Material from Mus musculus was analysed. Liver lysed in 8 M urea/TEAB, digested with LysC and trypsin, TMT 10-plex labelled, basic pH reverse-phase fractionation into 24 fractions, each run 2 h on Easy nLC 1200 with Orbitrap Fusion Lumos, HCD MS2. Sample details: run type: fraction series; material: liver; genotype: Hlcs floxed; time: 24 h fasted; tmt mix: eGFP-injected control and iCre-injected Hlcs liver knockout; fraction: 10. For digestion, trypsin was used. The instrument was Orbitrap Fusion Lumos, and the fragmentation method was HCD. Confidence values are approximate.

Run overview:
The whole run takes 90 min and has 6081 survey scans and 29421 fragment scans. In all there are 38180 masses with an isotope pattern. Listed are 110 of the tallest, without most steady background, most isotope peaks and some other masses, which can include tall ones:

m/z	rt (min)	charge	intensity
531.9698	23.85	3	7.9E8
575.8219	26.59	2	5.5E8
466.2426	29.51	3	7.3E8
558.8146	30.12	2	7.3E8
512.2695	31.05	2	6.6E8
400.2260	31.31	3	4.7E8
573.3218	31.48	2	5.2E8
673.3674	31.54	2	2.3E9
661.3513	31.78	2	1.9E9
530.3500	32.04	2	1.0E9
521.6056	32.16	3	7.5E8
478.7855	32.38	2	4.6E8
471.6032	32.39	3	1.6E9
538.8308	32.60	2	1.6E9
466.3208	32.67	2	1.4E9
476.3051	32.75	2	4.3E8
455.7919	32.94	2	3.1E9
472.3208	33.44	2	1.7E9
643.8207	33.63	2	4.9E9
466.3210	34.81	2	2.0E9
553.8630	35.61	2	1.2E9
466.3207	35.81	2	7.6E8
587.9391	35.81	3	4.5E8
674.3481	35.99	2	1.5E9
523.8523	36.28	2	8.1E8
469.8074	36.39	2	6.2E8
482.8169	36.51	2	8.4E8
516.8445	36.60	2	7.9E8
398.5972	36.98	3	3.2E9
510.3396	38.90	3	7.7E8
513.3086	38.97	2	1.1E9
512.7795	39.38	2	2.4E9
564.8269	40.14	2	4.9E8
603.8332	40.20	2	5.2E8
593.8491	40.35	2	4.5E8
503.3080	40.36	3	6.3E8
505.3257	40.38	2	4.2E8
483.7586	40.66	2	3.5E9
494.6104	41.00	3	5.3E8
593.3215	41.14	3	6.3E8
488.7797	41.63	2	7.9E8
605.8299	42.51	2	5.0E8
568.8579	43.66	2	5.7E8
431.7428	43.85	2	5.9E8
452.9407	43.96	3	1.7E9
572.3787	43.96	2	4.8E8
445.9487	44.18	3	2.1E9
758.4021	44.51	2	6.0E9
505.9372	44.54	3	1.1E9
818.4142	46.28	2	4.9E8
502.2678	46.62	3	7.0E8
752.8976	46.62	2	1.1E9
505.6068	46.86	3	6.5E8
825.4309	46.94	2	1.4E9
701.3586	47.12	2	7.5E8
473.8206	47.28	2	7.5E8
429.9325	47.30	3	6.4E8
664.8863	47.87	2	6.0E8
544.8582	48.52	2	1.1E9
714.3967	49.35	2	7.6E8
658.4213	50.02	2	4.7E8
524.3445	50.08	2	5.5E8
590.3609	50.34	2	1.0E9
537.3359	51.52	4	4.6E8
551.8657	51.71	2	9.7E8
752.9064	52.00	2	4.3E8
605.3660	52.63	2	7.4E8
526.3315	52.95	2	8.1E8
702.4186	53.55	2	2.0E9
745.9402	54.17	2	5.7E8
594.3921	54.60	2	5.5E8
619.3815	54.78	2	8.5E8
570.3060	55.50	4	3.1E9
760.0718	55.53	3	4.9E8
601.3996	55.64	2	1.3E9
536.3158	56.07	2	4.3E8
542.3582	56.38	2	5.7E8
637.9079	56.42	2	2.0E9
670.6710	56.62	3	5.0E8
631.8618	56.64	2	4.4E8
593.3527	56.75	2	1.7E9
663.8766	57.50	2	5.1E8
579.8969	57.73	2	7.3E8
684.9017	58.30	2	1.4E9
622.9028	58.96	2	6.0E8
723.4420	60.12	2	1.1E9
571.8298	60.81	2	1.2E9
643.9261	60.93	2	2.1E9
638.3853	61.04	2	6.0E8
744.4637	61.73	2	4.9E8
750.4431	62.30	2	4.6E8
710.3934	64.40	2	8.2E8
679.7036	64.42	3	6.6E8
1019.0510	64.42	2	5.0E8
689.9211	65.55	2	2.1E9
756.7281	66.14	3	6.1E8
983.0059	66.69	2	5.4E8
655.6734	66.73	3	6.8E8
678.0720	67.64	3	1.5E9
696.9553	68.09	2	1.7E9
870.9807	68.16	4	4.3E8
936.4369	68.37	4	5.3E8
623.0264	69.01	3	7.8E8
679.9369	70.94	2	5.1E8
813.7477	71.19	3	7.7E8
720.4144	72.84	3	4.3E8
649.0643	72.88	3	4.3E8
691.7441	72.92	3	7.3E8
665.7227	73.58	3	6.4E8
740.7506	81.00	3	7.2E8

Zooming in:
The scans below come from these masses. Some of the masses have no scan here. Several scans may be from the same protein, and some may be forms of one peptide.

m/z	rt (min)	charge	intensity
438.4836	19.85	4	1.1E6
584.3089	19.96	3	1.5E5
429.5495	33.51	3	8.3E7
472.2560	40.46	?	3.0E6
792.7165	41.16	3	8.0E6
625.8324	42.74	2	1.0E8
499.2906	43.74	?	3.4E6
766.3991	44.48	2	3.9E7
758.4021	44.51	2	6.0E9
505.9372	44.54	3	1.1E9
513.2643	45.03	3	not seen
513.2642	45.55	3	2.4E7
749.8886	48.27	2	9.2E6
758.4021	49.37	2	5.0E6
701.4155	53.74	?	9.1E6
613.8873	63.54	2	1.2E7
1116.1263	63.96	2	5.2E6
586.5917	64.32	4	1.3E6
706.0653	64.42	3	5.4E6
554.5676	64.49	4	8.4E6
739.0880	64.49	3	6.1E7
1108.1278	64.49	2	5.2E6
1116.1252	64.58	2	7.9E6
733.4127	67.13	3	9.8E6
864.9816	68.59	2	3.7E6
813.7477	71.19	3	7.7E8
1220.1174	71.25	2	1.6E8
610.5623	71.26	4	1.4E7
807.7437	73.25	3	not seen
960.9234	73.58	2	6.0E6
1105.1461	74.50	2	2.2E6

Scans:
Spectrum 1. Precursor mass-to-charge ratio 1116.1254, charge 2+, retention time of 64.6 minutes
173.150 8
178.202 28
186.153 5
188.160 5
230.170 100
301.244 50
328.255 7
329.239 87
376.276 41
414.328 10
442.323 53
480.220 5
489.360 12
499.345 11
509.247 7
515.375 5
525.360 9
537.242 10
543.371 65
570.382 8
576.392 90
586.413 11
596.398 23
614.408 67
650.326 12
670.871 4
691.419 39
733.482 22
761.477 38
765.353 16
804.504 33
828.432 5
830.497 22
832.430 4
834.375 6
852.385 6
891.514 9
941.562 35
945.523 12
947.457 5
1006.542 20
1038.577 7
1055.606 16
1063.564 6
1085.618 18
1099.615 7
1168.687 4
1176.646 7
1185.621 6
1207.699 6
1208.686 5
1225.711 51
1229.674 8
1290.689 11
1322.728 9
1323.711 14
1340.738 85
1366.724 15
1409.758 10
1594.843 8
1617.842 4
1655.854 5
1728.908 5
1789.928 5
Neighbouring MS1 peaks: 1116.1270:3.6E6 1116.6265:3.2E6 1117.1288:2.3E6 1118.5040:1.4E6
Top hit: not identified

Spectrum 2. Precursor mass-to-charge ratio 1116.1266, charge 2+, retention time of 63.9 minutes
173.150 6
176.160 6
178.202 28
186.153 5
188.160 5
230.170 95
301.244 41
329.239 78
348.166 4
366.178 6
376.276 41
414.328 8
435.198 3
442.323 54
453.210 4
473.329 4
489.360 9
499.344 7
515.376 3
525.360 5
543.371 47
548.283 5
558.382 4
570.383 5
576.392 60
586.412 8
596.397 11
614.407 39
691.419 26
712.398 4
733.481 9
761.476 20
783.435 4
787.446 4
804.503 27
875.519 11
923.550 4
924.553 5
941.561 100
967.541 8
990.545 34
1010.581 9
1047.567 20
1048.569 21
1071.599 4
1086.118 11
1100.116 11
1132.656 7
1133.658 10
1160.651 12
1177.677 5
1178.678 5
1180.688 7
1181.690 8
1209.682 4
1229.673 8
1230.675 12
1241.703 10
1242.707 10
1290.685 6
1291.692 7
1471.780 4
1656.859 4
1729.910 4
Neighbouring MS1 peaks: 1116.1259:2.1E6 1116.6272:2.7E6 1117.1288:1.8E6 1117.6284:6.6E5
Top hit: unassigned

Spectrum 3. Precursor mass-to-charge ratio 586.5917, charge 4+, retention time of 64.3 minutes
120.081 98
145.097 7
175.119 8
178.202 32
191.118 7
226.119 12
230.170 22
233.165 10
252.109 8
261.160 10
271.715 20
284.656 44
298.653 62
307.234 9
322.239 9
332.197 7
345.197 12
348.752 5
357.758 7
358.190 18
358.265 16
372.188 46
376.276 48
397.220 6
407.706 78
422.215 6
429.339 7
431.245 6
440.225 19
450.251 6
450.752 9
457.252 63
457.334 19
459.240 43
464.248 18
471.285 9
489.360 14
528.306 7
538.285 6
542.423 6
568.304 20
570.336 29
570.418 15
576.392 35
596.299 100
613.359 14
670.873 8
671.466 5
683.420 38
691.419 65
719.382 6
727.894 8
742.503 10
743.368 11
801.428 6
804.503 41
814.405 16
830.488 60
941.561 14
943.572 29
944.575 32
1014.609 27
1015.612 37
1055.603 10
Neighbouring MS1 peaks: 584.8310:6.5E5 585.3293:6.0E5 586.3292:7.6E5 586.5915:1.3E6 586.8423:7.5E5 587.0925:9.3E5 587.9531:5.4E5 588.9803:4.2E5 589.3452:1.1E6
Top hit: K[+229.1629]VITAFNDGLNHLDSLK[+229.1629] (fairly high); [+229.1629]-KVITAFNDGLNHLDSLK[+229.1629] (very low)
Same sequence; the site is what is uncertain.
Fragment ions for the leading candidate: 120.081 = immonium F, 691.419 = y4, 376.276 = y1, 804.503 = y5, 576.392 = y3, 230.170 = tag ion, 457.334 = b2, 358.265 = y1-H2O, 570.418 = b3, 489.360 = y2, 941.561 = y6, 613.359 = y9++, 742.503 = b5, 1055.603 = y7, 471.285 = y6++, 727.894 = y11++, 670.873 = y10++, 429.339 = a2, 528.306 = y7++, 422.215 = int(GLNH), 542.423 = a3, 801.428 = y12++, 719.382 = y11-NH3++, 671.466 = b4

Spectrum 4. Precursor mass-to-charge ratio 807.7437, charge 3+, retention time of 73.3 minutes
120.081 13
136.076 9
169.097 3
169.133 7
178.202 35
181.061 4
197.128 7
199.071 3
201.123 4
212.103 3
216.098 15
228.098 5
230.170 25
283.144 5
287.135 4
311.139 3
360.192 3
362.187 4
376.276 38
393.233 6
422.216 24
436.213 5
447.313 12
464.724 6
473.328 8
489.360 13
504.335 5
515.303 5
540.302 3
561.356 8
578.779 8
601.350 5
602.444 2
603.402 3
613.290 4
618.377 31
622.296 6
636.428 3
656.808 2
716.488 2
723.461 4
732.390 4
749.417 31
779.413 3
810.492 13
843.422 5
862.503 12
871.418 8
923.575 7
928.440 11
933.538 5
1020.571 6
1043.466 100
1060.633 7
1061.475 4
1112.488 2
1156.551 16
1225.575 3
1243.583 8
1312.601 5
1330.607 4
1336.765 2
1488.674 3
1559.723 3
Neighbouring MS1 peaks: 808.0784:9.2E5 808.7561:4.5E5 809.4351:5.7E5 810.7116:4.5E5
Top hit: [+229.1629]-YFD[-18.0106]SFGDLSSASAIMGNAK[+229.1629] (low); [+229.1629]-YFDS[-18.0106]FGDLSSASAIMGNAK[+229.1629] (low)
Same sequence; the site is what is uncertain.
Fragment ions for the leading candidate: 1043.466 = b7, 376.276 = y1, 618.377 = y4, 749.417 = y5, 230.170 = tag ion, 1156.551 = b8, 120.081 = immonium F, 862.503 = y6, 447.313 = y2, 928.440 = b6, 136.076 = immonium Y, 1243.583 = b9, 871.418 = b5, 561.356 = y3, 1020.571 = y8, 393.233 = b1, 843.422 = a5, 933.538 = y7, 601.350 = y4-NH3, 1312.601 = b10-H2O, 1330.607 = b10, 732.390 = y5-NH3, 201.123 = int(LS), 1488.674 = b12, 540.302 = b2, 1225.575 = b9-H2O, 1559.723 = b13

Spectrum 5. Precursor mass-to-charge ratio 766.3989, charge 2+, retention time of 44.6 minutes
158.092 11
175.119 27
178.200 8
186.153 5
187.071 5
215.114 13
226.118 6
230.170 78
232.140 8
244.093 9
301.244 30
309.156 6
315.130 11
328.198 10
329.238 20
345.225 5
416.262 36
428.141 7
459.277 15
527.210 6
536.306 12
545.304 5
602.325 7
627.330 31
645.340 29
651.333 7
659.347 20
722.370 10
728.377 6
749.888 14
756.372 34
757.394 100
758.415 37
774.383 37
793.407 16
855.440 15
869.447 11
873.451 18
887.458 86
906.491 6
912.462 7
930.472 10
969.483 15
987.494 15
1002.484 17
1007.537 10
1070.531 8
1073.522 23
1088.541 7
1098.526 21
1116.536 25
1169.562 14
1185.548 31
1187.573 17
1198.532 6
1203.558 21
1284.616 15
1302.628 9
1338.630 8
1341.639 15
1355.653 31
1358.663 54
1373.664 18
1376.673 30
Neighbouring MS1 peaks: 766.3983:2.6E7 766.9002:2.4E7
Top hit: [+229.1629]-VNSDEVGGEALGR (high)
Fragment ions: 757.394 = p-H2O++, 887.458 = y9, 230.170 = tag ion, 758.415 = y8, 774.383 = b5, 416.262 = y4, 756.372 = b5-H2O, 627.330 = b4-H2O, 1185.548 = y12-H2O, 301.244 = a1, 645.340 = b4, 175.119 = y1, 1116.536 = b9, 1203.558 = y12, 1098.526 = b9-H2O, 659.347 = y7, 329.238 = b1, 873.451 = b6, 1187.573 = b10, 1002.484 = y10, 969.483 = b8-H2O, 855.440 = b6-H2O, 987.494 = b8, 1169.562 = b10-H2O, 215.114 = y2-NH3, 158.092 = y1-NH3, 869.447 = y9-H2O, 315.130 = int(GGEA), 328.198 = y3-NH3, 930.472 = b7, 244.093 = int(GGE), 232.140 = y2, 912.462 = b7-H2O, 602.325 = y6, 1088.541 = a9, 187.071 = int(GE), 545.304 = y5, 345.225 = y3

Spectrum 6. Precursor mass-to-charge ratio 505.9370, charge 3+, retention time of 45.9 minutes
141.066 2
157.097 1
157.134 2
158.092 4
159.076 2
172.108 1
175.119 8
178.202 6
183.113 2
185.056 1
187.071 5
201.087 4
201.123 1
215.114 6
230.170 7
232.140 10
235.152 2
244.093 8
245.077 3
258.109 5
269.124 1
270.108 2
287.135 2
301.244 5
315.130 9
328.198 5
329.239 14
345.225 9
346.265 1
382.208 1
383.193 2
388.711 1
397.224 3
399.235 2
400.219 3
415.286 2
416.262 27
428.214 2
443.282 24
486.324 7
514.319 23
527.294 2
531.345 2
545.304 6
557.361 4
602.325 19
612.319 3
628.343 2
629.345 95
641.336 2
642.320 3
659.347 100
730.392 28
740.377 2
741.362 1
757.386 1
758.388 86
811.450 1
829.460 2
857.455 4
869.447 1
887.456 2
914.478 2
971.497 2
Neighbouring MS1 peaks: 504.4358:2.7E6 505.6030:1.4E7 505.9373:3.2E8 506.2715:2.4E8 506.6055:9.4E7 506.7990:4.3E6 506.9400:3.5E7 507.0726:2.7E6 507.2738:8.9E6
Top hit: [+229.1629]-VNADEVGGEALGR (high)
Fragment ions: 659.347 = y7, 629.345 = b4, 758.388 = b5, 730.392 = a5, 416.262 = y4, 443.282 = b2, 514.319 = b3, 602.325 = y6, 329.239 = b1, 232.140 = y2, 315.130 = int(GGEA), 345.225 = y3, 244.093 = int(GGE), 175.119 = y1, 486.324 = a3, 230.170 = tag ion, 545.304 = y5, 215.114 = y2-NH3, 301.244 = a1, 187.071 = int(AD), 258.109 = int(GEA), 328.198 = y3-NH3, 158.092 = y1-NH3, 201.087 = int(EA), 857.455 = b6, 245.077 = int(DE), 612.319 = b4-NH3, 642.320 = y7-NH3, 527.294 = y5-H2O, 887.456 = y9, 971.497 = b8, 641.336 = y7-H2O, 399.235 = y4-NH3, 740.377 = b5-H2O, 159.076 = int(AD-CO), 415.286 = a2, 829.460 = a6, 914.478 = b7, 741.362 = b5-NH3, 869.447 = y9-H2O, 157.097 = int(VG)

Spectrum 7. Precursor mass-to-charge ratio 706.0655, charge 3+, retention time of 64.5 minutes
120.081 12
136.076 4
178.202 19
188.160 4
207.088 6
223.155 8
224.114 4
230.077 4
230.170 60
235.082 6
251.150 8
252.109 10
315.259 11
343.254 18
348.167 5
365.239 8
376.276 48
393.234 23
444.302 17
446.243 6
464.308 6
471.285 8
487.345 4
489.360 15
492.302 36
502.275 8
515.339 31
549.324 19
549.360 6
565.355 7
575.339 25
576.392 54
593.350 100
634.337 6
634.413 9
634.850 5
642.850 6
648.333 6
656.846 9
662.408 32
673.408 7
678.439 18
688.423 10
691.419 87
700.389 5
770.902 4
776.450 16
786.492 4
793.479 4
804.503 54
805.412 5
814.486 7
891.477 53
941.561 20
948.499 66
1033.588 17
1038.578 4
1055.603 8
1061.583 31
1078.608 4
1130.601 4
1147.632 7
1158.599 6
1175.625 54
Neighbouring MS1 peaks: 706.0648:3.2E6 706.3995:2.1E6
Relative to scan 3, the neutral mass is about 227.16 Da lighter. The peaks in common include scan 3's y1, y2, y3, y4, y5, y6, y6++ and y7. Moved by the same mass: scan 3's b3 to 343.254 (b1 here), b4 to 444.302 (b2 here), b5 to 515.339 (b3 here).
Top hit: [+229.1629]-ITAFNDGLNHLDSLK[+229.1629] (high)
Fragment ions: 691.419 = y4, 948.499 = b7, 230.170 = tag ion, 1175.625 = b9, 576.392 = y3, 804.503 = y5, 891.477 = b6, 376.276 = y1, 662.408 = b4, 515.339 = b3, 1061.583 = b8, 941.561 = y6, 343.254 = b1, 1033.588 = a8, 444.302 = b2, 776.450 = b5, 489.360 = y2, 120.081 = immonium F, 315.259 = a1, 252.109 = int(NH), 634.413 = a4, 656.846 = b10++, 1055.603 = y7, 223.155 = int(HL-CO), 471.285 = y6++, 251.150 = int(HL), 673.408 = y4-H2O, 1147.632 = a9, 648.333 = b10-NH3++, 1158.599 = b9-NH3, 805.412 = b13-H2O++, 700.389 = p-NH3+++, 786.492 = y5-H2O, 224.114 = int(NH-CO), 487.345 = a3, 1038.578 = y7-NH3, 770.902 = b12++, 230.077 = int(ND)

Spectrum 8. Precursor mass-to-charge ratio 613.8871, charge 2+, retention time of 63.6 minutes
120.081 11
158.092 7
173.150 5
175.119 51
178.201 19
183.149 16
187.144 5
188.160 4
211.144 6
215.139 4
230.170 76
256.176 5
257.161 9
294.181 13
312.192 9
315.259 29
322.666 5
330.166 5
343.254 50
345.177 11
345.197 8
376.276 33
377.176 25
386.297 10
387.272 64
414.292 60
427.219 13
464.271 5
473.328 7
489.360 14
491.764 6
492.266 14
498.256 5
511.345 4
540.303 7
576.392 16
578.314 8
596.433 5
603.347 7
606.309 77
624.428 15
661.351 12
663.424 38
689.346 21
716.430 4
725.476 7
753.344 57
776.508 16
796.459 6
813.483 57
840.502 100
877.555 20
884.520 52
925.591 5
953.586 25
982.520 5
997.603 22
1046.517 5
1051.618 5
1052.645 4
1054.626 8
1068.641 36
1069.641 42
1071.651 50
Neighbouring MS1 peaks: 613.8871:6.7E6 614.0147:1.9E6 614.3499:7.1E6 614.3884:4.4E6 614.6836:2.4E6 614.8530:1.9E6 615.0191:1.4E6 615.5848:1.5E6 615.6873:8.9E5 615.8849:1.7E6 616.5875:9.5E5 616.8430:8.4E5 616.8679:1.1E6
Top hit: [+229.1629]-LAPITDLVR (high)
Fragment ions: 840.502 = b6, 230.170 = tag ion, 387.272 = y3, 414.292 = b2, 813.483 = y7, 884.520 = y8, 175.119 = y1, 343.254 = b1, 315.259 = a1, 953.586 = b7, 183.149 = int(PI-CO), 624.428 = b4, 427.219 = int(PITD), 294.181 = int(PIT-H2O), 386.297 = a2, 312.192 = int(PIT), 257.161 = y2-NH3, 540.303 = int(PITDL), 158.092 = y1-NH3, 603.347 = y5, 725.476 = b5, 211.144 = int(PI), 796.459 = y7-NH3, 187.144 = int(IT-CO), 925.591 = a7, 256.176 = y2-H2O, 330.166 = int(ITD), 596.433 = a4, 215.139 = int(IT), 511.345 = b3, 716.430 = y6

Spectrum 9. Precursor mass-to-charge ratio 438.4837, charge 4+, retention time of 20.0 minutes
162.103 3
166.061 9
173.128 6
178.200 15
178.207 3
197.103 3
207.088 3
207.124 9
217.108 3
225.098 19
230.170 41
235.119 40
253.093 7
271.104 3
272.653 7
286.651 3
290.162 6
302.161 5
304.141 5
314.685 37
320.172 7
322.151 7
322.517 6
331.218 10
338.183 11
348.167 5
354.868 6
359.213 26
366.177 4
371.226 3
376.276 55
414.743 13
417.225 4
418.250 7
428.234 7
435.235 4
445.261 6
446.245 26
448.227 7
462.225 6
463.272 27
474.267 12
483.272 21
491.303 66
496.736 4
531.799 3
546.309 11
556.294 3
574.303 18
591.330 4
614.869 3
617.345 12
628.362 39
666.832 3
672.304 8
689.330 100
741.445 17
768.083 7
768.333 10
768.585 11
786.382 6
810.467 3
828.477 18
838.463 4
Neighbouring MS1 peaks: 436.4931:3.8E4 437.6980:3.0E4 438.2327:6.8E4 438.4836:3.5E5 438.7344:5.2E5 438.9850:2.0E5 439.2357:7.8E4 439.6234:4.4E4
Top hit: [+229.1629]-ESQDPHSIHDK[+229.1629] (high)
Fragment ions: 689.330 = b4, 491.303 = y2, 376.276 = y1, 230.170 = tag ion, 235.119 = int(PH), 628.362 = y3, 314.685 = y3++, 446.245 = b2, 359.213 = b1, 483.272 = y6++, 225.098 = int(HS), 828.477 = y5, 574.303 = b3, 741.445 = y4, 414.743 = y5++, 338.183 = int(HSI), 546.309 = a3, 331.218 = a1, 207.124 = int(PH-CO), 672.304 = b4-NH3, 320.172 = int(HSI-H2O), 418.250 = a2, 253.093 = int(HD), 428.234 = b2-H2O, 322.151 = int(PHS), 322.517 = y6+++, 786.382 = b5, 462.225 = b6++, 354.868 = y7+++, 304.141 = int(PHS-H2O), 496.736 = b7-H2O++, 366.177 = int(IHD), 435.235 = int(PHSI), 371.226 = y4++, 531.799 = y7++, 810.467 = y5-H2O, 197.103 = int(HS-CO), 556.294 = b3-H2O, 207.088 = int(HS-H2O)

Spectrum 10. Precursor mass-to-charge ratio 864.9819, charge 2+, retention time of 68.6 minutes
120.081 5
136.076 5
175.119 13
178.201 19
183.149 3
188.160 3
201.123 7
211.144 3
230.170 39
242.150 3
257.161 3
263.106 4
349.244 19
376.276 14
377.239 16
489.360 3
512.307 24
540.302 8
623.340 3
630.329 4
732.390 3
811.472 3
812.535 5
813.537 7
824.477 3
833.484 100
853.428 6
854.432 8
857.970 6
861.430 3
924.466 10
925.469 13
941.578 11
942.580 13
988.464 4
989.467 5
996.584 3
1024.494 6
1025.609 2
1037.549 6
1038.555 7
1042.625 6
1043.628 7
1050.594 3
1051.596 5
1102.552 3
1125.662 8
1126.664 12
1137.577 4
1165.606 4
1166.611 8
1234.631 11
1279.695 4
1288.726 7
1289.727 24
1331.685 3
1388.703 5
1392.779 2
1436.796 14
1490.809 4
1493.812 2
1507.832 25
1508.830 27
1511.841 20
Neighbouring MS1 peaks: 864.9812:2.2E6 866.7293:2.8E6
Top hit: [+229.1629]-FYM[+15.9949]TEAIQLIVR (high)
Fragment ions: 230.170 = tag ion, 512.307 = a2, 349.244 = a1, 377.239 = b1, 175.119 = y1, 942.580 = y8 iso1, 941.578 = y8, 924.466 = b6-CH4SO, 1125.662 = y10-CH4SO, 540.302 = b2, 1288.726 = y11-CH4SO, 1043.628 = y9 iso1, 1038.555 = b7-CH4SO iso1, 1042.625 = y9, 1037.549 = b7-CH4SO, 853.428 = b5-CH4SO, 812.535 = y7, 136.076 = immonium Y, 120.081 = immonium F, 989.467 = b6 iso1, 1165.606 = b8-CH4SO, 988.464 = b6, 623.340 = b3-CH4SO, 257.161 = y2-NH3

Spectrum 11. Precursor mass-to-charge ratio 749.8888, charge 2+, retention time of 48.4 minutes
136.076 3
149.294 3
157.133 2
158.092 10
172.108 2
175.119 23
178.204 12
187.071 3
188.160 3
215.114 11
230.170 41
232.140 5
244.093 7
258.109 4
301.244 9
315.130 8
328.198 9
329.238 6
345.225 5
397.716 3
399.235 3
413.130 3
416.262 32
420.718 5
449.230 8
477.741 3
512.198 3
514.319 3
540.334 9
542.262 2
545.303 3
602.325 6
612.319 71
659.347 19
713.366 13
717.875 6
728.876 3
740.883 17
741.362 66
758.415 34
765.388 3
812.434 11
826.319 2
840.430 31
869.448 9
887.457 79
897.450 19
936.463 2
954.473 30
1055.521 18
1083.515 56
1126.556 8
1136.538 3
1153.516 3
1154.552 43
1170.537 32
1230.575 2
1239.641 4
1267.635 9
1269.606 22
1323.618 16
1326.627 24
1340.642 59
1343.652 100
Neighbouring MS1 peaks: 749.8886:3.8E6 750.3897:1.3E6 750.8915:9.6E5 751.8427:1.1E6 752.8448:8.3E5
Compared with scan 6, this peptide measures about 17.03 Da lighter. Recurring here: that scan's y1, y2, y3, y4, y5, y6, y7 and y9. Moved by the same mass: that scan's b4 to 612.319, b5 to 741.362, b6 to 840.430, b7 to 897.450, b8 to 954.473.
Top hit: [+229.1629]-VN[-17.0265]ADEVGGEALGR (low)
Fragment ions: 887.457 = y9, 612.319 = b4, 741.362 = b5, 1083.515 = b9, 1154.552 = b10, 230.170 = tag ion, 758.415 = y8, 1170.537 = y12, 416.262 = y4, 840.430 = b6, 954.473 = b8, 175.119 = y1, 659.347 = y7, 897.450 = b7, 1055.521 = a9, 740.883 = p-H2O++, 713.366 = a5, 215.114 = y2-NH3, 812.434 = a6, 158.092 = y1-NH3, 328.198 = y3-NH3, 301.244 = a1, 869.448 = y9-H2O, 1267.635 = b11, 1126.556 = a10, 315.130 = int(GGEA), 244.093 = int(GGE), 602.325 = y6, 329.238 = b1, 232.140 = y2, 345.225 = y3, 258.109 = int(GEA), 1239.641 = a11, 413.130 = int(N[-17.0265]ADE), 187.071 = int(AD), 545.303 = y5, 1153.516 = y12-NH3, 399.235 = y4-NH3, 1136.538 = b10-H2O, 936.463 = b8-H2O

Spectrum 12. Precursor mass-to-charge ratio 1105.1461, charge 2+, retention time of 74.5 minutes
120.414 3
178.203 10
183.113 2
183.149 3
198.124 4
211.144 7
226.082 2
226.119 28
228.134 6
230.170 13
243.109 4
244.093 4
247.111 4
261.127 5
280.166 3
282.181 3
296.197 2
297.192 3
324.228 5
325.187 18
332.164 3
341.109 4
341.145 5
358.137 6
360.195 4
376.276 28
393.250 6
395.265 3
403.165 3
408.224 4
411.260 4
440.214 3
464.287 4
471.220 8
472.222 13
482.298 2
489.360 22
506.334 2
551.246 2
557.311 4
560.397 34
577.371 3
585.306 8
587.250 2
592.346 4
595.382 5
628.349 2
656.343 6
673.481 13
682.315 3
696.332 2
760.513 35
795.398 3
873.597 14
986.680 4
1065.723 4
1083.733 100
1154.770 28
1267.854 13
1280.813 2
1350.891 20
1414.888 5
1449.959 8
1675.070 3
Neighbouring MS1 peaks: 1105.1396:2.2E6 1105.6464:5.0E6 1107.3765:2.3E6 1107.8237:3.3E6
Top hit: INQDPQVM[+15.9949]LAPLISIALK[+229.1629] (high)
Fragment ions: 1083.733 = y8, 760.513 = y5, 560.397 = y3, 226.119 = int(PQ), 1154.770 = y9, 376.276 = y1, 489.360 = y2, 1350.891 = y11-CH4SO, 325.187 = int(PQV), 873.597 = y6, 1267.854 = y10, 472.222 = int(PQVM[+15.9949]), 230.170 = tag ion, 673.481 = y4, 471.220 = b4, 585.306 = int(PQVM[+15.9949]L), 1449.959 = y12-CH4SO, 211.144 = int(PL), 358.137 = int(NQD), 228.134 = b2, 656.343 = int(PQVM[+15.9949]LA), 324.228 = int(PLI), 595.382 = int(PLISIA), 1414.888 = y11, 261.127 = int(M[+15.9949]L), 341.145 = int(QDP), 411.260 = int(PLIS), 243.109 = int(NQ), 1065.723 = y8-H2O, 986.680 = y7, 198.124 = int(PQ-CO), 244.093 = int(QD), 247.111 = int(VM[+15.9949]), 360.195 = int(VM[+15.9949]L), 332.164 = int(M[+15.9949]LA), 282.181 = int(LAP), 183.149 = int(PL-CO), 440.214 = int(DPQV), 1675.070 = y14-CH4SO, 795.398 = b7, 395.265 = int(LAPL), 696.332 = b6, 551.246 = b5-NH3

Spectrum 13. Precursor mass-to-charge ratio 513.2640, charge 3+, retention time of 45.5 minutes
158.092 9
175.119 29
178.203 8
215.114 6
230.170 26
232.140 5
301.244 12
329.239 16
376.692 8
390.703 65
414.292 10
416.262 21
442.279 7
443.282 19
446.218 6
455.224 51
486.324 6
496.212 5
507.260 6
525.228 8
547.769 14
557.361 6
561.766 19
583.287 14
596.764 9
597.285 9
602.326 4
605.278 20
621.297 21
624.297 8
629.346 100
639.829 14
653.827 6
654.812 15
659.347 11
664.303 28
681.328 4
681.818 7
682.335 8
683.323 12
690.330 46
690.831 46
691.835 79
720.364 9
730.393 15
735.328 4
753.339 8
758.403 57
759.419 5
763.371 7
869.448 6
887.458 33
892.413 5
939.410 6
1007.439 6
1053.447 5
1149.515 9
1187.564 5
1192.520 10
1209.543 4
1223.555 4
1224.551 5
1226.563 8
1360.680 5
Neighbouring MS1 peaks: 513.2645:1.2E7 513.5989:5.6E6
Compared with scan 6, the neutral mass is about 21.98 Da heavier. Recurring here: scan 6's b1, b2, b4, y1, y2 and y4. Shifted by that mass: scan 6's y7 to 681.328.
Top hit: [+229.1629]-VNADEVGGEALGR, carrying a sodium ion in place of a proton (+21.982 Da) at an undetermined site (fairly high)
Fragment ions: 629.346 = b4, 390.703 = y8++, 455.224 = y9++, 175.119 = y1, 664.303 = y7-NH3, 230.170 = tag ion, 416.262 = y4, 605.278 = y12++, 443.282 = b2, 329.239 = b1, 301.244 = a1, 1192.520 = y12-NH3, 596.764 = y12-NH3++, 158.092 = y1-NH3, 763.371 = y8-NH3, 446.218 = y9-H2O++, 486.324 = a3, 1007.439 = y10-NH3, 507.260 = p-H2O+++, 215.114 = y2-NH3, 892.413 = y9-NH3, 232.140 = y2, 1209.543 = y12, 681.328 = y7

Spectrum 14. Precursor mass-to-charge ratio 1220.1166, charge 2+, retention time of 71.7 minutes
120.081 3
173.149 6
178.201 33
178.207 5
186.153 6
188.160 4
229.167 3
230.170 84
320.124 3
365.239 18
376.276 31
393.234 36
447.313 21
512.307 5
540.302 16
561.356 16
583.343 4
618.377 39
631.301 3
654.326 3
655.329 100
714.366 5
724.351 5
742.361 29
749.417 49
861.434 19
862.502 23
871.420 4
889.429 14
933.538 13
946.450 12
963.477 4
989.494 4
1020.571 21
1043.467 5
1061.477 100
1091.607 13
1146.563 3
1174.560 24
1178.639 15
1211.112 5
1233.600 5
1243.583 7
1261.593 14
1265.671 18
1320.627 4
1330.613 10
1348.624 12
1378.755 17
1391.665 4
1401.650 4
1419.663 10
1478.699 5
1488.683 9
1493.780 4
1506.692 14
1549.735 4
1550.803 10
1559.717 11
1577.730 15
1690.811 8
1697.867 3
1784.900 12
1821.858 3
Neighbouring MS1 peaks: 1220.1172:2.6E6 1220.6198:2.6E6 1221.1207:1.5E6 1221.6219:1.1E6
Top hit: [+229.1629]-YFDSFGDLSSASAIMGNAK[+229.1629] (high)
Fragment ions: 655.329 = b3, 1061.477 = b7, 230.170 = tag ion, 749.417 = y5, 618.377 = y4, 393.234 = b1, 376.276 = y1, 742.361 = b4, 1174.560 = b8, 862.502 = y6, 1020.571 = y8, 447.313 = y2, 861.434 = a5, 365.239 = a1, 1265.671 = y11, 1378.755 = y12, 561.356 = y3, 540.302 = b2, 1178.639 = y10, 1577.730 = b13, 889.429 = b5, 1506.692 = b12, 1261.593 = b9, 933.538 = y7, 1091.607 = y9, 1784.900 = y16, 946.450 = b6, 1348.624 = b10, 1559.717 = b13-H2O, 1419.663 = b11, 1550.803 = y14, 1330.613 = b10-H2O, 1488.683 = b12-H2O, 1690.811 = b14, 1243.583 = b9-H2O, 714.366 = a4, 512.307 = a2, 1478.699 = a12, 1211.112 = p-H2O++, 724.351 = b4-H2O, 1043.467 = b7-H2O, 1233.600 = a9, 1549.735 = a13, 1401.650 = b11-H2O, 1391.665 = a11, 1493.780 = y13, 871.420 = b5-H2O, 1320.627 = a10, 120.081 = immonium F, 1146.563 = a8, 1697.867 = y15, 1821.858 = b15, 320.124 = int(FGD)

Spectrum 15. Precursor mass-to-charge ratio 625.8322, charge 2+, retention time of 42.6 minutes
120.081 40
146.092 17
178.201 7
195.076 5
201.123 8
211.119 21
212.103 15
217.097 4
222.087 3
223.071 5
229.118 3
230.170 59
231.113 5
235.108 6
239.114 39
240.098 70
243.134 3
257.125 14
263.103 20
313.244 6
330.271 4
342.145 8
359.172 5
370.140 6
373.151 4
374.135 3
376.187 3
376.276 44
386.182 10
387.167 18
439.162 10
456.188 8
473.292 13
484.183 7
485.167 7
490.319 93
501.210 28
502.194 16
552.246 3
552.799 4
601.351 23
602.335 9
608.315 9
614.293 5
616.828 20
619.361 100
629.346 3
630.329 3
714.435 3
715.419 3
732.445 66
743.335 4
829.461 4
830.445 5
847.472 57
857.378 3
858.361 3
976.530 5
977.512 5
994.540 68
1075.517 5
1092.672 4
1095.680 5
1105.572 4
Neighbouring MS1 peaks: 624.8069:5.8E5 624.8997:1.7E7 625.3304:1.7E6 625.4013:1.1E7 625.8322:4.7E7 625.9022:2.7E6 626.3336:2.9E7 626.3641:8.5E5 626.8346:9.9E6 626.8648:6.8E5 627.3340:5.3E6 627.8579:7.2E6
Top hit: QQFDLENK[+229.1629] (high)
Fragment ions: 619.361 = y3, 490.319 = y2, 240.098 = b2-NH3, 994.540 = y6, 732.445 = y4, 230.170 = tag ion, 847.472 = y5, 376.276 = y1, 120.081 = immonium F, 239.114 = b2-H2O, 501.210 = b4-H2O, 601.351 = y3-H2O, 263.103 = int(FD), 616.828 = p-H2O++, 387.167 = b3-NH3, 502.194 = b4-NH3, 257.125 = b2, 473.292 = y2-NH3, 386.182 = b3-H2O, 602.335 = y3-NH3, 201.123 = int(DL-CO), 235.108 = int(FD-CO), 976.530 = y6-H2O, 830.445 = y5-NH3, 614.293 = b5-H2O, 977.512 = y6-NH3, 743.335 = b6-H2O, 1105.572 = y7-NH3, 829.461 = y5-H2O, 552.799 = y7-H2O++, 714.435 = y4-H2O, 715.419 = y4-NH3, 858.361 = b7-NH3, 376.187 = int(FDL), 243.134 = int(LE), 229.118 = int(DL), 857.378 = b7-H2O

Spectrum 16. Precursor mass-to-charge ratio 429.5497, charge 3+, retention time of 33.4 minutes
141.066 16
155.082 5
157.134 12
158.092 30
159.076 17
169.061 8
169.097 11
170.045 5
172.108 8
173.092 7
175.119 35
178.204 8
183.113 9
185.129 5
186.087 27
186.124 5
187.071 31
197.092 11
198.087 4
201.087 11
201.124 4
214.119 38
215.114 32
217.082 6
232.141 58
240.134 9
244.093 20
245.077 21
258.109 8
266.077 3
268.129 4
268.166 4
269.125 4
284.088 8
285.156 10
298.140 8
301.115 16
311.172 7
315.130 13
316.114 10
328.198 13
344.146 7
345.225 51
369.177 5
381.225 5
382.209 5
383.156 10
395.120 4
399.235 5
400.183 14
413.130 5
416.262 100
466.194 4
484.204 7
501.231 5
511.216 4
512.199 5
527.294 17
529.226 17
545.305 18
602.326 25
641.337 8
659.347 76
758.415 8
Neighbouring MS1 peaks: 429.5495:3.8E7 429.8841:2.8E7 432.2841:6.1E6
Relative to scan 6, this peptide measures about 229.16 Da lighter. Shared peaks include that scan's y1, y2, y3, y4, y5, y6 and y7. Moved by the same mass: scan 6's b2 to 214.119, b3 to 285.156, b4 to 400.183, b5 to 529.226.
Top hit: VNADEVGGEALGR (high)
Fragment ions: 416.262 = y4, 659.347 = y7, 232.141 = y2, 345.225 = y3, 214.119 = b2, 175.119 = y1, 215.114 = y2-NH3, 187.071 = int(AD), 158.092 = y1-NH3, 186.087 = int(NA), 602.326 = y6, 245.077 = int(DE), 244.093 = int(GGE), 545.305 = y5, 527.294 = y5-H2O, 159.076 = int(AD-CO), 529.226 = b5, 301.115 = int(NAD), 400.183 = b4, 315.130 = int(GGEA), 328.198 = y3-NH3, 157.134 = int(AL-CO), 201.087 = int(EA), 197.092 = b2-NH3, 316.114 = int(ADE), 383.156 = b4-NH3, 285.156 = b3, 258.109 = int(GEA), 641.337 = y7-H2O, 758.415 = y8, 344.146 = int(DEV), 173.092 = int(EA-CO), 217.082 = int(DE-CO), 185.129 = int(AL), 512.199 = b5-NH3, 399.235 = y4-NH3, 186.124 = a2, 501.231 = a5, 268.129 = b3-NH3, 511.216 = b5-H2O

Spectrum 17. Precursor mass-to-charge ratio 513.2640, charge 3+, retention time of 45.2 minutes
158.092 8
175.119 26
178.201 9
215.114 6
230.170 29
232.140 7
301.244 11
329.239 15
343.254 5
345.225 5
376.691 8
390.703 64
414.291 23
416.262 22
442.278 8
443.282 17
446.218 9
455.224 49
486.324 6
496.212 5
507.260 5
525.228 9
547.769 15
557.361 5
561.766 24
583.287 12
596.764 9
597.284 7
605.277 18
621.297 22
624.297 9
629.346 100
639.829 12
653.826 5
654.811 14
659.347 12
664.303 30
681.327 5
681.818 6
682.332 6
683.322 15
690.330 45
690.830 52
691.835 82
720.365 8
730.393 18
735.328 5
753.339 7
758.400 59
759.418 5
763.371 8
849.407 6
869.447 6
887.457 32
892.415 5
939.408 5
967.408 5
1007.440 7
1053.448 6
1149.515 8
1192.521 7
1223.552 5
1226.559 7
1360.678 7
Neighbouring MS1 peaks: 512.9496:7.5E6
Top hit: no reliable match

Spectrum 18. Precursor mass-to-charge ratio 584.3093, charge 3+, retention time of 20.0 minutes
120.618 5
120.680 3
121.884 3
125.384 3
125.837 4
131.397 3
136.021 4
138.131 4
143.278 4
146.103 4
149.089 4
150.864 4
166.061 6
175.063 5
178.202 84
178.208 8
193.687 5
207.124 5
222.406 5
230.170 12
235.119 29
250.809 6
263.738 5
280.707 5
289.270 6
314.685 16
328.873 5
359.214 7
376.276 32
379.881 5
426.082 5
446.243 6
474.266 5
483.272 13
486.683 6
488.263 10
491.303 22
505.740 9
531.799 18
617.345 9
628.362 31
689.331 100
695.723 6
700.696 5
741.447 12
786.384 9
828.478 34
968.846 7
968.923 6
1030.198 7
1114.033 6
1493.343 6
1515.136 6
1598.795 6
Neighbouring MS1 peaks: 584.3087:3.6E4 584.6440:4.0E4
Same neutral mass as scan 9, in a different charge state and at about the same time. The peaks in common include scan 9's y1, y2, y3, y3++, y4, y5, y6++ and y7++.
Top hit: [+229.1629]-ESQDPHSIHDK[+229.1629] (high)
Fragment ions: 689.331 = b4, 828.478 = y5, 376.276 = y1, 628.362 = y3, 235.119 = int(PH), 491.303 = y2, 531.799 = y7++, 314.685 = y3++, 483.272 = y6++, 230.170 = tag ion, 741.447 = y4, 505.740 = b7++, 786.384 = b5, 359.214 = b1, 446.243 = b2, 474.266 = y6-H2O++, 207.124 = int(PH-CO)

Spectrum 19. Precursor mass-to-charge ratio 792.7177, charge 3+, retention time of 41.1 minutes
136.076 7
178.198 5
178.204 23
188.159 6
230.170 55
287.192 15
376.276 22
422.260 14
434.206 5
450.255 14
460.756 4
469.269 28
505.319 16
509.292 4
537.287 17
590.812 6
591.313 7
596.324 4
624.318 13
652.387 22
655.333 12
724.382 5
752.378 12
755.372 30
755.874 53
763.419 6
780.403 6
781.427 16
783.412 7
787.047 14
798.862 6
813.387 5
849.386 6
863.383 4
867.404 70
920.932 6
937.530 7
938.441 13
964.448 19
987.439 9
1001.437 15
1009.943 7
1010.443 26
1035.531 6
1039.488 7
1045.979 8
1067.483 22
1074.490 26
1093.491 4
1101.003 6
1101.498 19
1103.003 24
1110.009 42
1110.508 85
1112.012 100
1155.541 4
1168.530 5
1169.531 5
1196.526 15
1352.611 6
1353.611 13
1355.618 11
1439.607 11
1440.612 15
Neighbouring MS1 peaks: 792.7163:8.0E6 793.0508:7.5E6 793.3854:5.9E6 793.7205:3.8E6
Top hit: [+229.1629]-GYSSQDAEEQDREFEK[+229.1629] (high)
Fragment ions: 867.404 = b6, 230.170 = tag ion, 755.874 = y10++ iso1, 755.372 = y10++, 469.269 = y5++, 1067.483 = b8, 376.276 = y1, 652.387 = y3, 537.287 = b3, 781.427 = y4, 505.319 = y2, 1440.612 = b11 iso1, 1196.526 = b9, 287.192 = b1, 422.260 = a2, 787.047 = p-NH3+++, 450.255 = b2, 938.441 = b7, 624.318 = b4, 655.333 = y8++, 752.378 = b5, 1439.607 = b11, 1039.488 = a8, 591.313 = y7++ iso1, 136.076 = immonium Y, 937.530 = y5, 1035.531 = y6-NH3, 849.386 = b6-H2O, 763.419 = y4-H2O, 590.812 = y7++, 724.382 = a5, 1169.531 = a9 iso1, 1168.530 = a9, 509.292 = a3, 460.756 = y5-NH3++, 596.324 = a4

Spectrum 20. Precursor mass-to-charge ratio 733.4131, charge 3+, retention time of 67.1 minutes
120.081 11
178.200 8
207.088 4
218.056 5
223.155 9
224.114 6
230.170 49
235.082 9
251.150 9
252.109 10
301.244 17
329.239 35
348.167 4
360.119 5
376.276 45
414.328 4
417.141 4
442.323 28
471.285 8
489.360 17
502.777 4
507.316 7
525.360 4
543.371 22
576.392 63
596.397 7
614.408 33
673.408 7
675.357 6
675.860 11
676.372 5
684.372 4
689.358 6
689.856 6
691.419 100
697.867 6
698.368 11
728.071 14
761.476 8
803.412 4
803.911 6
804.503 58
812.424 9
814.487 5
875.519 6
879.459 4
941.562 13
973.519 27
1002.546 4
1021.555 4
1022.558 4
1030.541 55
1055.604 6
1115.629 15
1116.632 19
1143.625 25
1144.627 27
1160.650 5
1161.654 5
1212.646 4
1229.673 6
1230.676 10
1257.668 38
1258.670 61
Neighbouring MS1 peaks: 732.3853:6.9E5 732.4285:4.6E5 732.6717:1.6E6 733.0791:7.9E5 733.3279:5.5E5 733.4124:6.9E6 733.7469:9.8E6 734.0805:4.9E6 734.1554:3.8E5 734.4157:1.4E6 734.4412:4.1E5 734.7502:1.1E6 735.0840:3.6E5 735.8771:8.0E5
Against scan 7, this peptide measures about 82.04 Da heavier. Shared peaks include scan 7's y1, y2, y3, y4, y5, y6, y6++ and y7. Moved by the same mass, divided by the ion's charge: that scan's b6 to 973.519 (b7 here), b7 to 1030.541 (b8 here), b8 to 1143.625 (b9 here), b9 to 1257.668 (b10 here), b10++ to 697.867 (b11++ here).
Top hit: [+229.1629]-VITAFN[-17.0265]DGLNHLDSLK[+229.1629] (low)
Fragment ions: 691.419 = y4, 576.392 = y3, 804.503 = y5, 1030.541 = b8, 230.170 = tag ion, 376.276 = y1, 1257.668 = b10, 329.239 = b1, 614.408 = b4, 442.323 = b2, 973.519 = b7, 1144.627 = b9 iso1, 1143.625 = b9, 543.371 = b3, 1116.632 = a9 iso1, 301.244 = a1, 489.360 = y2, 1115.629 = a9, 941.562 = y6, 120.081 = immonium F, 252.109 = int(NH), 223.155 = int(HL-CO), 251.150 = int(HL), 471.285 = y6++, 761.476 = b5, 596.397 = b4-H2O, 673.408 = y4-H2O, 689.856 = b11-NH3++ iso1, 689.358 = b11-NH3++, 697.867 = b11++, 1229.673 = a10, 224.114 = int(NH-CO), 1055.604 = y7, 803.911 = b13-NH3++ iso1, 360.119 = int(FN[-17.0265]D), 1002.546 = a8, 414.328 = a2, 525.360 = b3-H2O, 417.141 = int(FN[-17.0265]DG), 803.412 = b13-NH3++

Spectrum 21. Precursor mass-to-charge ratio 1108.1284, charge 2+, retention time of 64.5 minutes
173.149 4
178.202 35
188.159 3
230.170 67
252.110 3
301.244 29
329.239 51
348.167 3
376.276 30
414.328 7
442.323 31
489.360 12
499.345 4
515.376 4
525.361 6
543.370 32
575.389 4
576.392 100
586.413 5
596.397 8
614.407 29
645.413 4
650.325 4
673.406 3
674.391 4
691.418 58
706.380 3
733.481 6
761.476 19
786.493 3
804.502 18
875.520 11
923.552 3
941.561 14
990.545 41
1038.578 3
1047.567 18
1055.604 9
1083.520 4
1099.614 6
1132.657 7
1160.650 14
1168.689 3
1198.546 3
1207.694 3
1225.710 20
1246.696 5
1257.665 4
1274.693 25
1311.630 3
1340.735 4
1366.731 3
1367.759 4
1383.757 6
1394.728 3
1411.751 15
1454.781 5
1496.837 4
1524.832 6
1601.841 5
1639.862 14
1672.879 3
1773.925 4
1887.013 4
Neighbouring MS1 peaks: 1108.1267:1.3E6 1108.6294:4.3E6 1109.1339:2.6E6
Relative to scan 7, this peptide measures about 99.07 Da heavier. Shared peaks include that scan's y1, y2, y3, y4, y5, y6 and y7. Shifted by that mass: scan 7's b1 to 442.323 (b2 here), b2 to 543.370 (b3 here), b3 to 614.407 (b4 here), b4 to 761.476 (b5 here), b5 to 875.520 (b6 here).
Top hit: [+229.1629]-VITAFNDGLNHLDSLK[+229.1629] (high)
Fragment ions: 576.392 = y3, 230.170 = tag ion, 691.418 = y4, 329.239 = b1, 990.545 = b7, 543.370 = b3, 442.323 = b2, 376.276 = y1, 614.407 = b4, 301.244 = a1, 1274.693 = b10, 1225.710 = y9, 761.476 = b5, 804.502 = y5, 1047.567 = b8, 1411.751 = b11, 1160.650 = b9, 1639.862 = b13, 941.561 = y6, 489.360 = y2, 875.520 = b6, 1055.604 = y7, 596.397 = b4-H2O, 414.328 = a2, 1132.657 = a9, 1524.832 = b12, 1383.757 = a11, 1099.614 = p-NH3++, 733.481 = a5, 525.361 = b3-H2O, 586.413 = a4, 1246.696 = a10, 1601.841 = y12, 1454.781 = y11, 1773.925 = y14, 1340.735 = y10, 674.391 = y4-NH3, 1887.013 = y15, 515.376 = a3, 1257.665 = b10-NH3, 1496.837 = a12, 673.406 = y4-H2O, 252.110 = int(NH), 1038.578 = y7-NH3, 1168.689 = y8, 923.552 = y6-H2O, 1207.694 = y9-H2O, 786.493 = y5-H2O, 1394.728 = b11-NH3, 706.380 = b11++, 1672.879 = y13

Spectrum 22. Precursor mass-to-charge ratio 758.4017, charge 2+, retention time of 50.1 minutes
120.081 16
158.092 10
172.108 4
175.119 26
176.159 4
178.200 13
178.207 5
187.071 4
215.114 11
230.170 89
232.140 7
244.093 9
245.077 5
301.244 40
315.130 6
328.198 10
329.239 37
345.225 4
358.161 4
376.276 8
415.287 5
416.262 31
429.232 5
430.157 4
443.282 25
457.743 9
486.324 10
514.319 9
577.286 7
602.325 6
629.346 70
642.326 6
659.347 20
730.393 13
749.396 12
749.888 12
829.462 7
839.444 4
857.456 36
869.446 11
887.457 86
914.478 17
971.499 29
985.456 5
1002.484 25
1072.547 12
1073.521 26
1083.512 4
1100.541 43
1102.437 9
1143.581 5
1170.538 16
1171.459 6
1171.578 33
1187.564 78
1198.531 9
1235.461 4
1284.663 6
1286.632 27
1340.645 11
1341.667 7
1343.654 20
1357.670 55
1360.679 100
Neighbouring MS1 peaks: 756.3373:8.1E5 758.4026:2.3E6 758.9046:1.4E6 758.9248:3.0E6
The same neutral mass as scan 6, at another charge, but 4 min later. Shared peaks include scan 6's b8, y1, y2, y3, y4, y6, y7 and y9.
Top hit: [+229.1629]-VNADEVGGEALGR (high)
Fragment ions: 230.170 = tag ion, 887.457 = y9, 1187.564 = y12, 629.346 = b4, 1100.541 = b9, 301.244 = a1, 329.239 = b1, 857.456 = b6, 1171.578 = b10, 416.262 = y4, 971.499 = b8, 175.119 = y1, 1073.521 = y11, 443.282 = b2, 1002.484 = y10, 659.347 = y7, 914.478 = b7, 1170.538 = y12-NH3, 749.396 = p-H2O++, 749.888 = p-NH3++, 1072.547 = a9, 215.114 = y2-NH3, 869.446 = y9-H2O, 486.324 = a3, 158.092 = y1-NH3, 328.198 = y3-NH3, 514.319 = b3, 244.093 = int(GGE), 829.462 = a6, 232.140 = y2, 315.130 = int(GGEA), 642.326 = y7-NH3, 602.325 = y6, 1284.663 = b11, 245.077 = int(DE), 415.287 = a2, 1143.581 = a10, 985.456 = y10-NH3, 345.225 = y3, 839.444 = b6-H2O, 187.071 = int(AD), 430.157 = int(NADE), 1083.512 = b9-NH3

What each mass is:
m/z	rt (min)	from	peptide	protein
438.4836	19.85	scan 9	[+229.1629]-ESQDPHSIHDK[+229.1629]	Tnks1bp1
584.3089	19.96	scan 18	[+229.1629]-ESQDPHSIHDK[+229.1629]	Tnks1bp1
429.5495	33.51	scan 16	VNADEVGGEALGR	a variant or close relative of Hbb-b1
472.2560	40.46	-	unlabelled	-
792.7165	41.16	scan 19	[+229.1629]-GYSSQDAEEQDREFEK[+229.1629]	Tnks1bp1
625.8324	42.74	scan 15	QQFDLENK[+229.1629]	Pgm1
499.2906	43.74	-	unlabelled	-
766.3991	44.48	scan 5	[+229.1629]-VNSDEVGGEALGR	Hbb-b1 (or a close relative)
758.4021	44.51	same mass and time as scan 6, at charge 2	[+229.1629]-VNADEVGGEALGR	a variant or close relative of Hbb-b1
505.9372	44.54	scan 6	[+229.1629]-VNADEVGGEALGR	a variant or close relative of Hbb-b1
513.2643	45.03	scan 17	unlabelled	-
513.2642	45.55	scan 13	[+229.1629]-VNADEVGGEALGR plus a sodium ion in place of a proton (+21.982 Da), site not determined	a variant or close relative of Hbb-b1
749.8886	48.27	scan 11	[+229.1629]-VN[-17.0265]ADEVGGEALGR (uncertain)	a variant or close relative of Hbb-b1, if the peptide is right
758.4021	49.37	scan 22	[+229.1629]-VNADEVGGEALGR	a variant or close relative of Hbb-b1
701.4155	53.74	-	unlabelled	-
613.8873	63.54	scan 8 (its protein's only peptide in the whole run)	[+229.1629]-LAPITDLVR	C6 (rests on one peptide)
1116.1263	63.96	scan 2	unlabelled	-
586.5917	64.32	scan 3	K[+229.1629]VITAFNDGLNHLDSLK[+229.1629] (site uncertain)	Hbb-b1 (or a close relative)
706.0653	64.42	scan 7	[+229.1629]-ITAFNDGLNHLDSLK[+229.1629]	Hbb-b1 (or a close relative)
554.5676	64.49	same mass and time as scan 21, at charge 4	[+229.1629]-VITAFNDGLNHLDSLK[+229.1629]	Hbb-b1 (or a close relative)
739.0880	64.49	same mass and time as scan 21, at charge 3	[+229.1629]-VITAFNDGLNHLDSLK[+229.1629]	Hbb-b1 (or a close relative)
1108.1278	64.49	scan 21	[+229.1629]-VITAFNDGLNHLDSLK[+229.1629]	Hbb-b1 (or a close relative)
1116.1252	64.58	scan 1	unlabelled	-
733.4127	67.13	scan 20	[+229.1629]-VITAFN[-17.0265]DGLNHLDSLK[+229.1629] (uncertain)	Hbb-b1 (or a close relative), if the peptide is right
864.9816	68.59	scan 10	[+229.1629]-FYM[+15.9949]TEAIQLIVR	Pgm1
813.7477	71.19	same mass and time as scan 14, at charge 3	[+229.1629]-YFDSFGDLSSASAIMGNAK[+229.1629]	Hbb-b1 (or a close relative)
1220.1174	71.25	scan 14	[+229.1629]-YFDSFGDLSSASAIMGNAK[+229.1629]	Hbb-b1 (or a close relative)
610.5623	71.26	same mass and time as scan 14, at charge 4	[+229.1629]-YFDSFGDLSSASAIMGNAK[+229.1629]	Hbb-b1 (or a close relative)
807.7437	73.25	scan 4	[+229.1629]-YFD[-18.0106]SFGDLSSASAIMGNAK[+229.1629] (site uncertain)	Hbb-b1 (or a close relative)
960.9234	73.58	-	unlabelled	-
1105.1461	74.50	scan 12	INQDPQVM[+15.9949]LAPLISIALK[+229.1629]	Pgm1

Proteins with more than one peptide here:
- Scans 3, 4, 5, 6, 7, 13, 14, 16, 21 and 22: 6 peptides of Hemoglobin subunit beta-1 (Hbb-b1, P02088) or of its close relatives. Scans 11 and 20 may belong here too.
- Scans 9, 18 and 19: 2 peptides of 182 kDa tankyrase-1-binding protein (Tnks1bp1, P58871). These scans cover residues 844-854 and 909-924 of its 1720 residues.
- Scans 10, 12 and 15: 3 peptides of Phosphoglucomutase-1 (Pgm1, Q9D0F9). These scans cover residues 65-76, 173-180 and 528-545 of its 562 residues.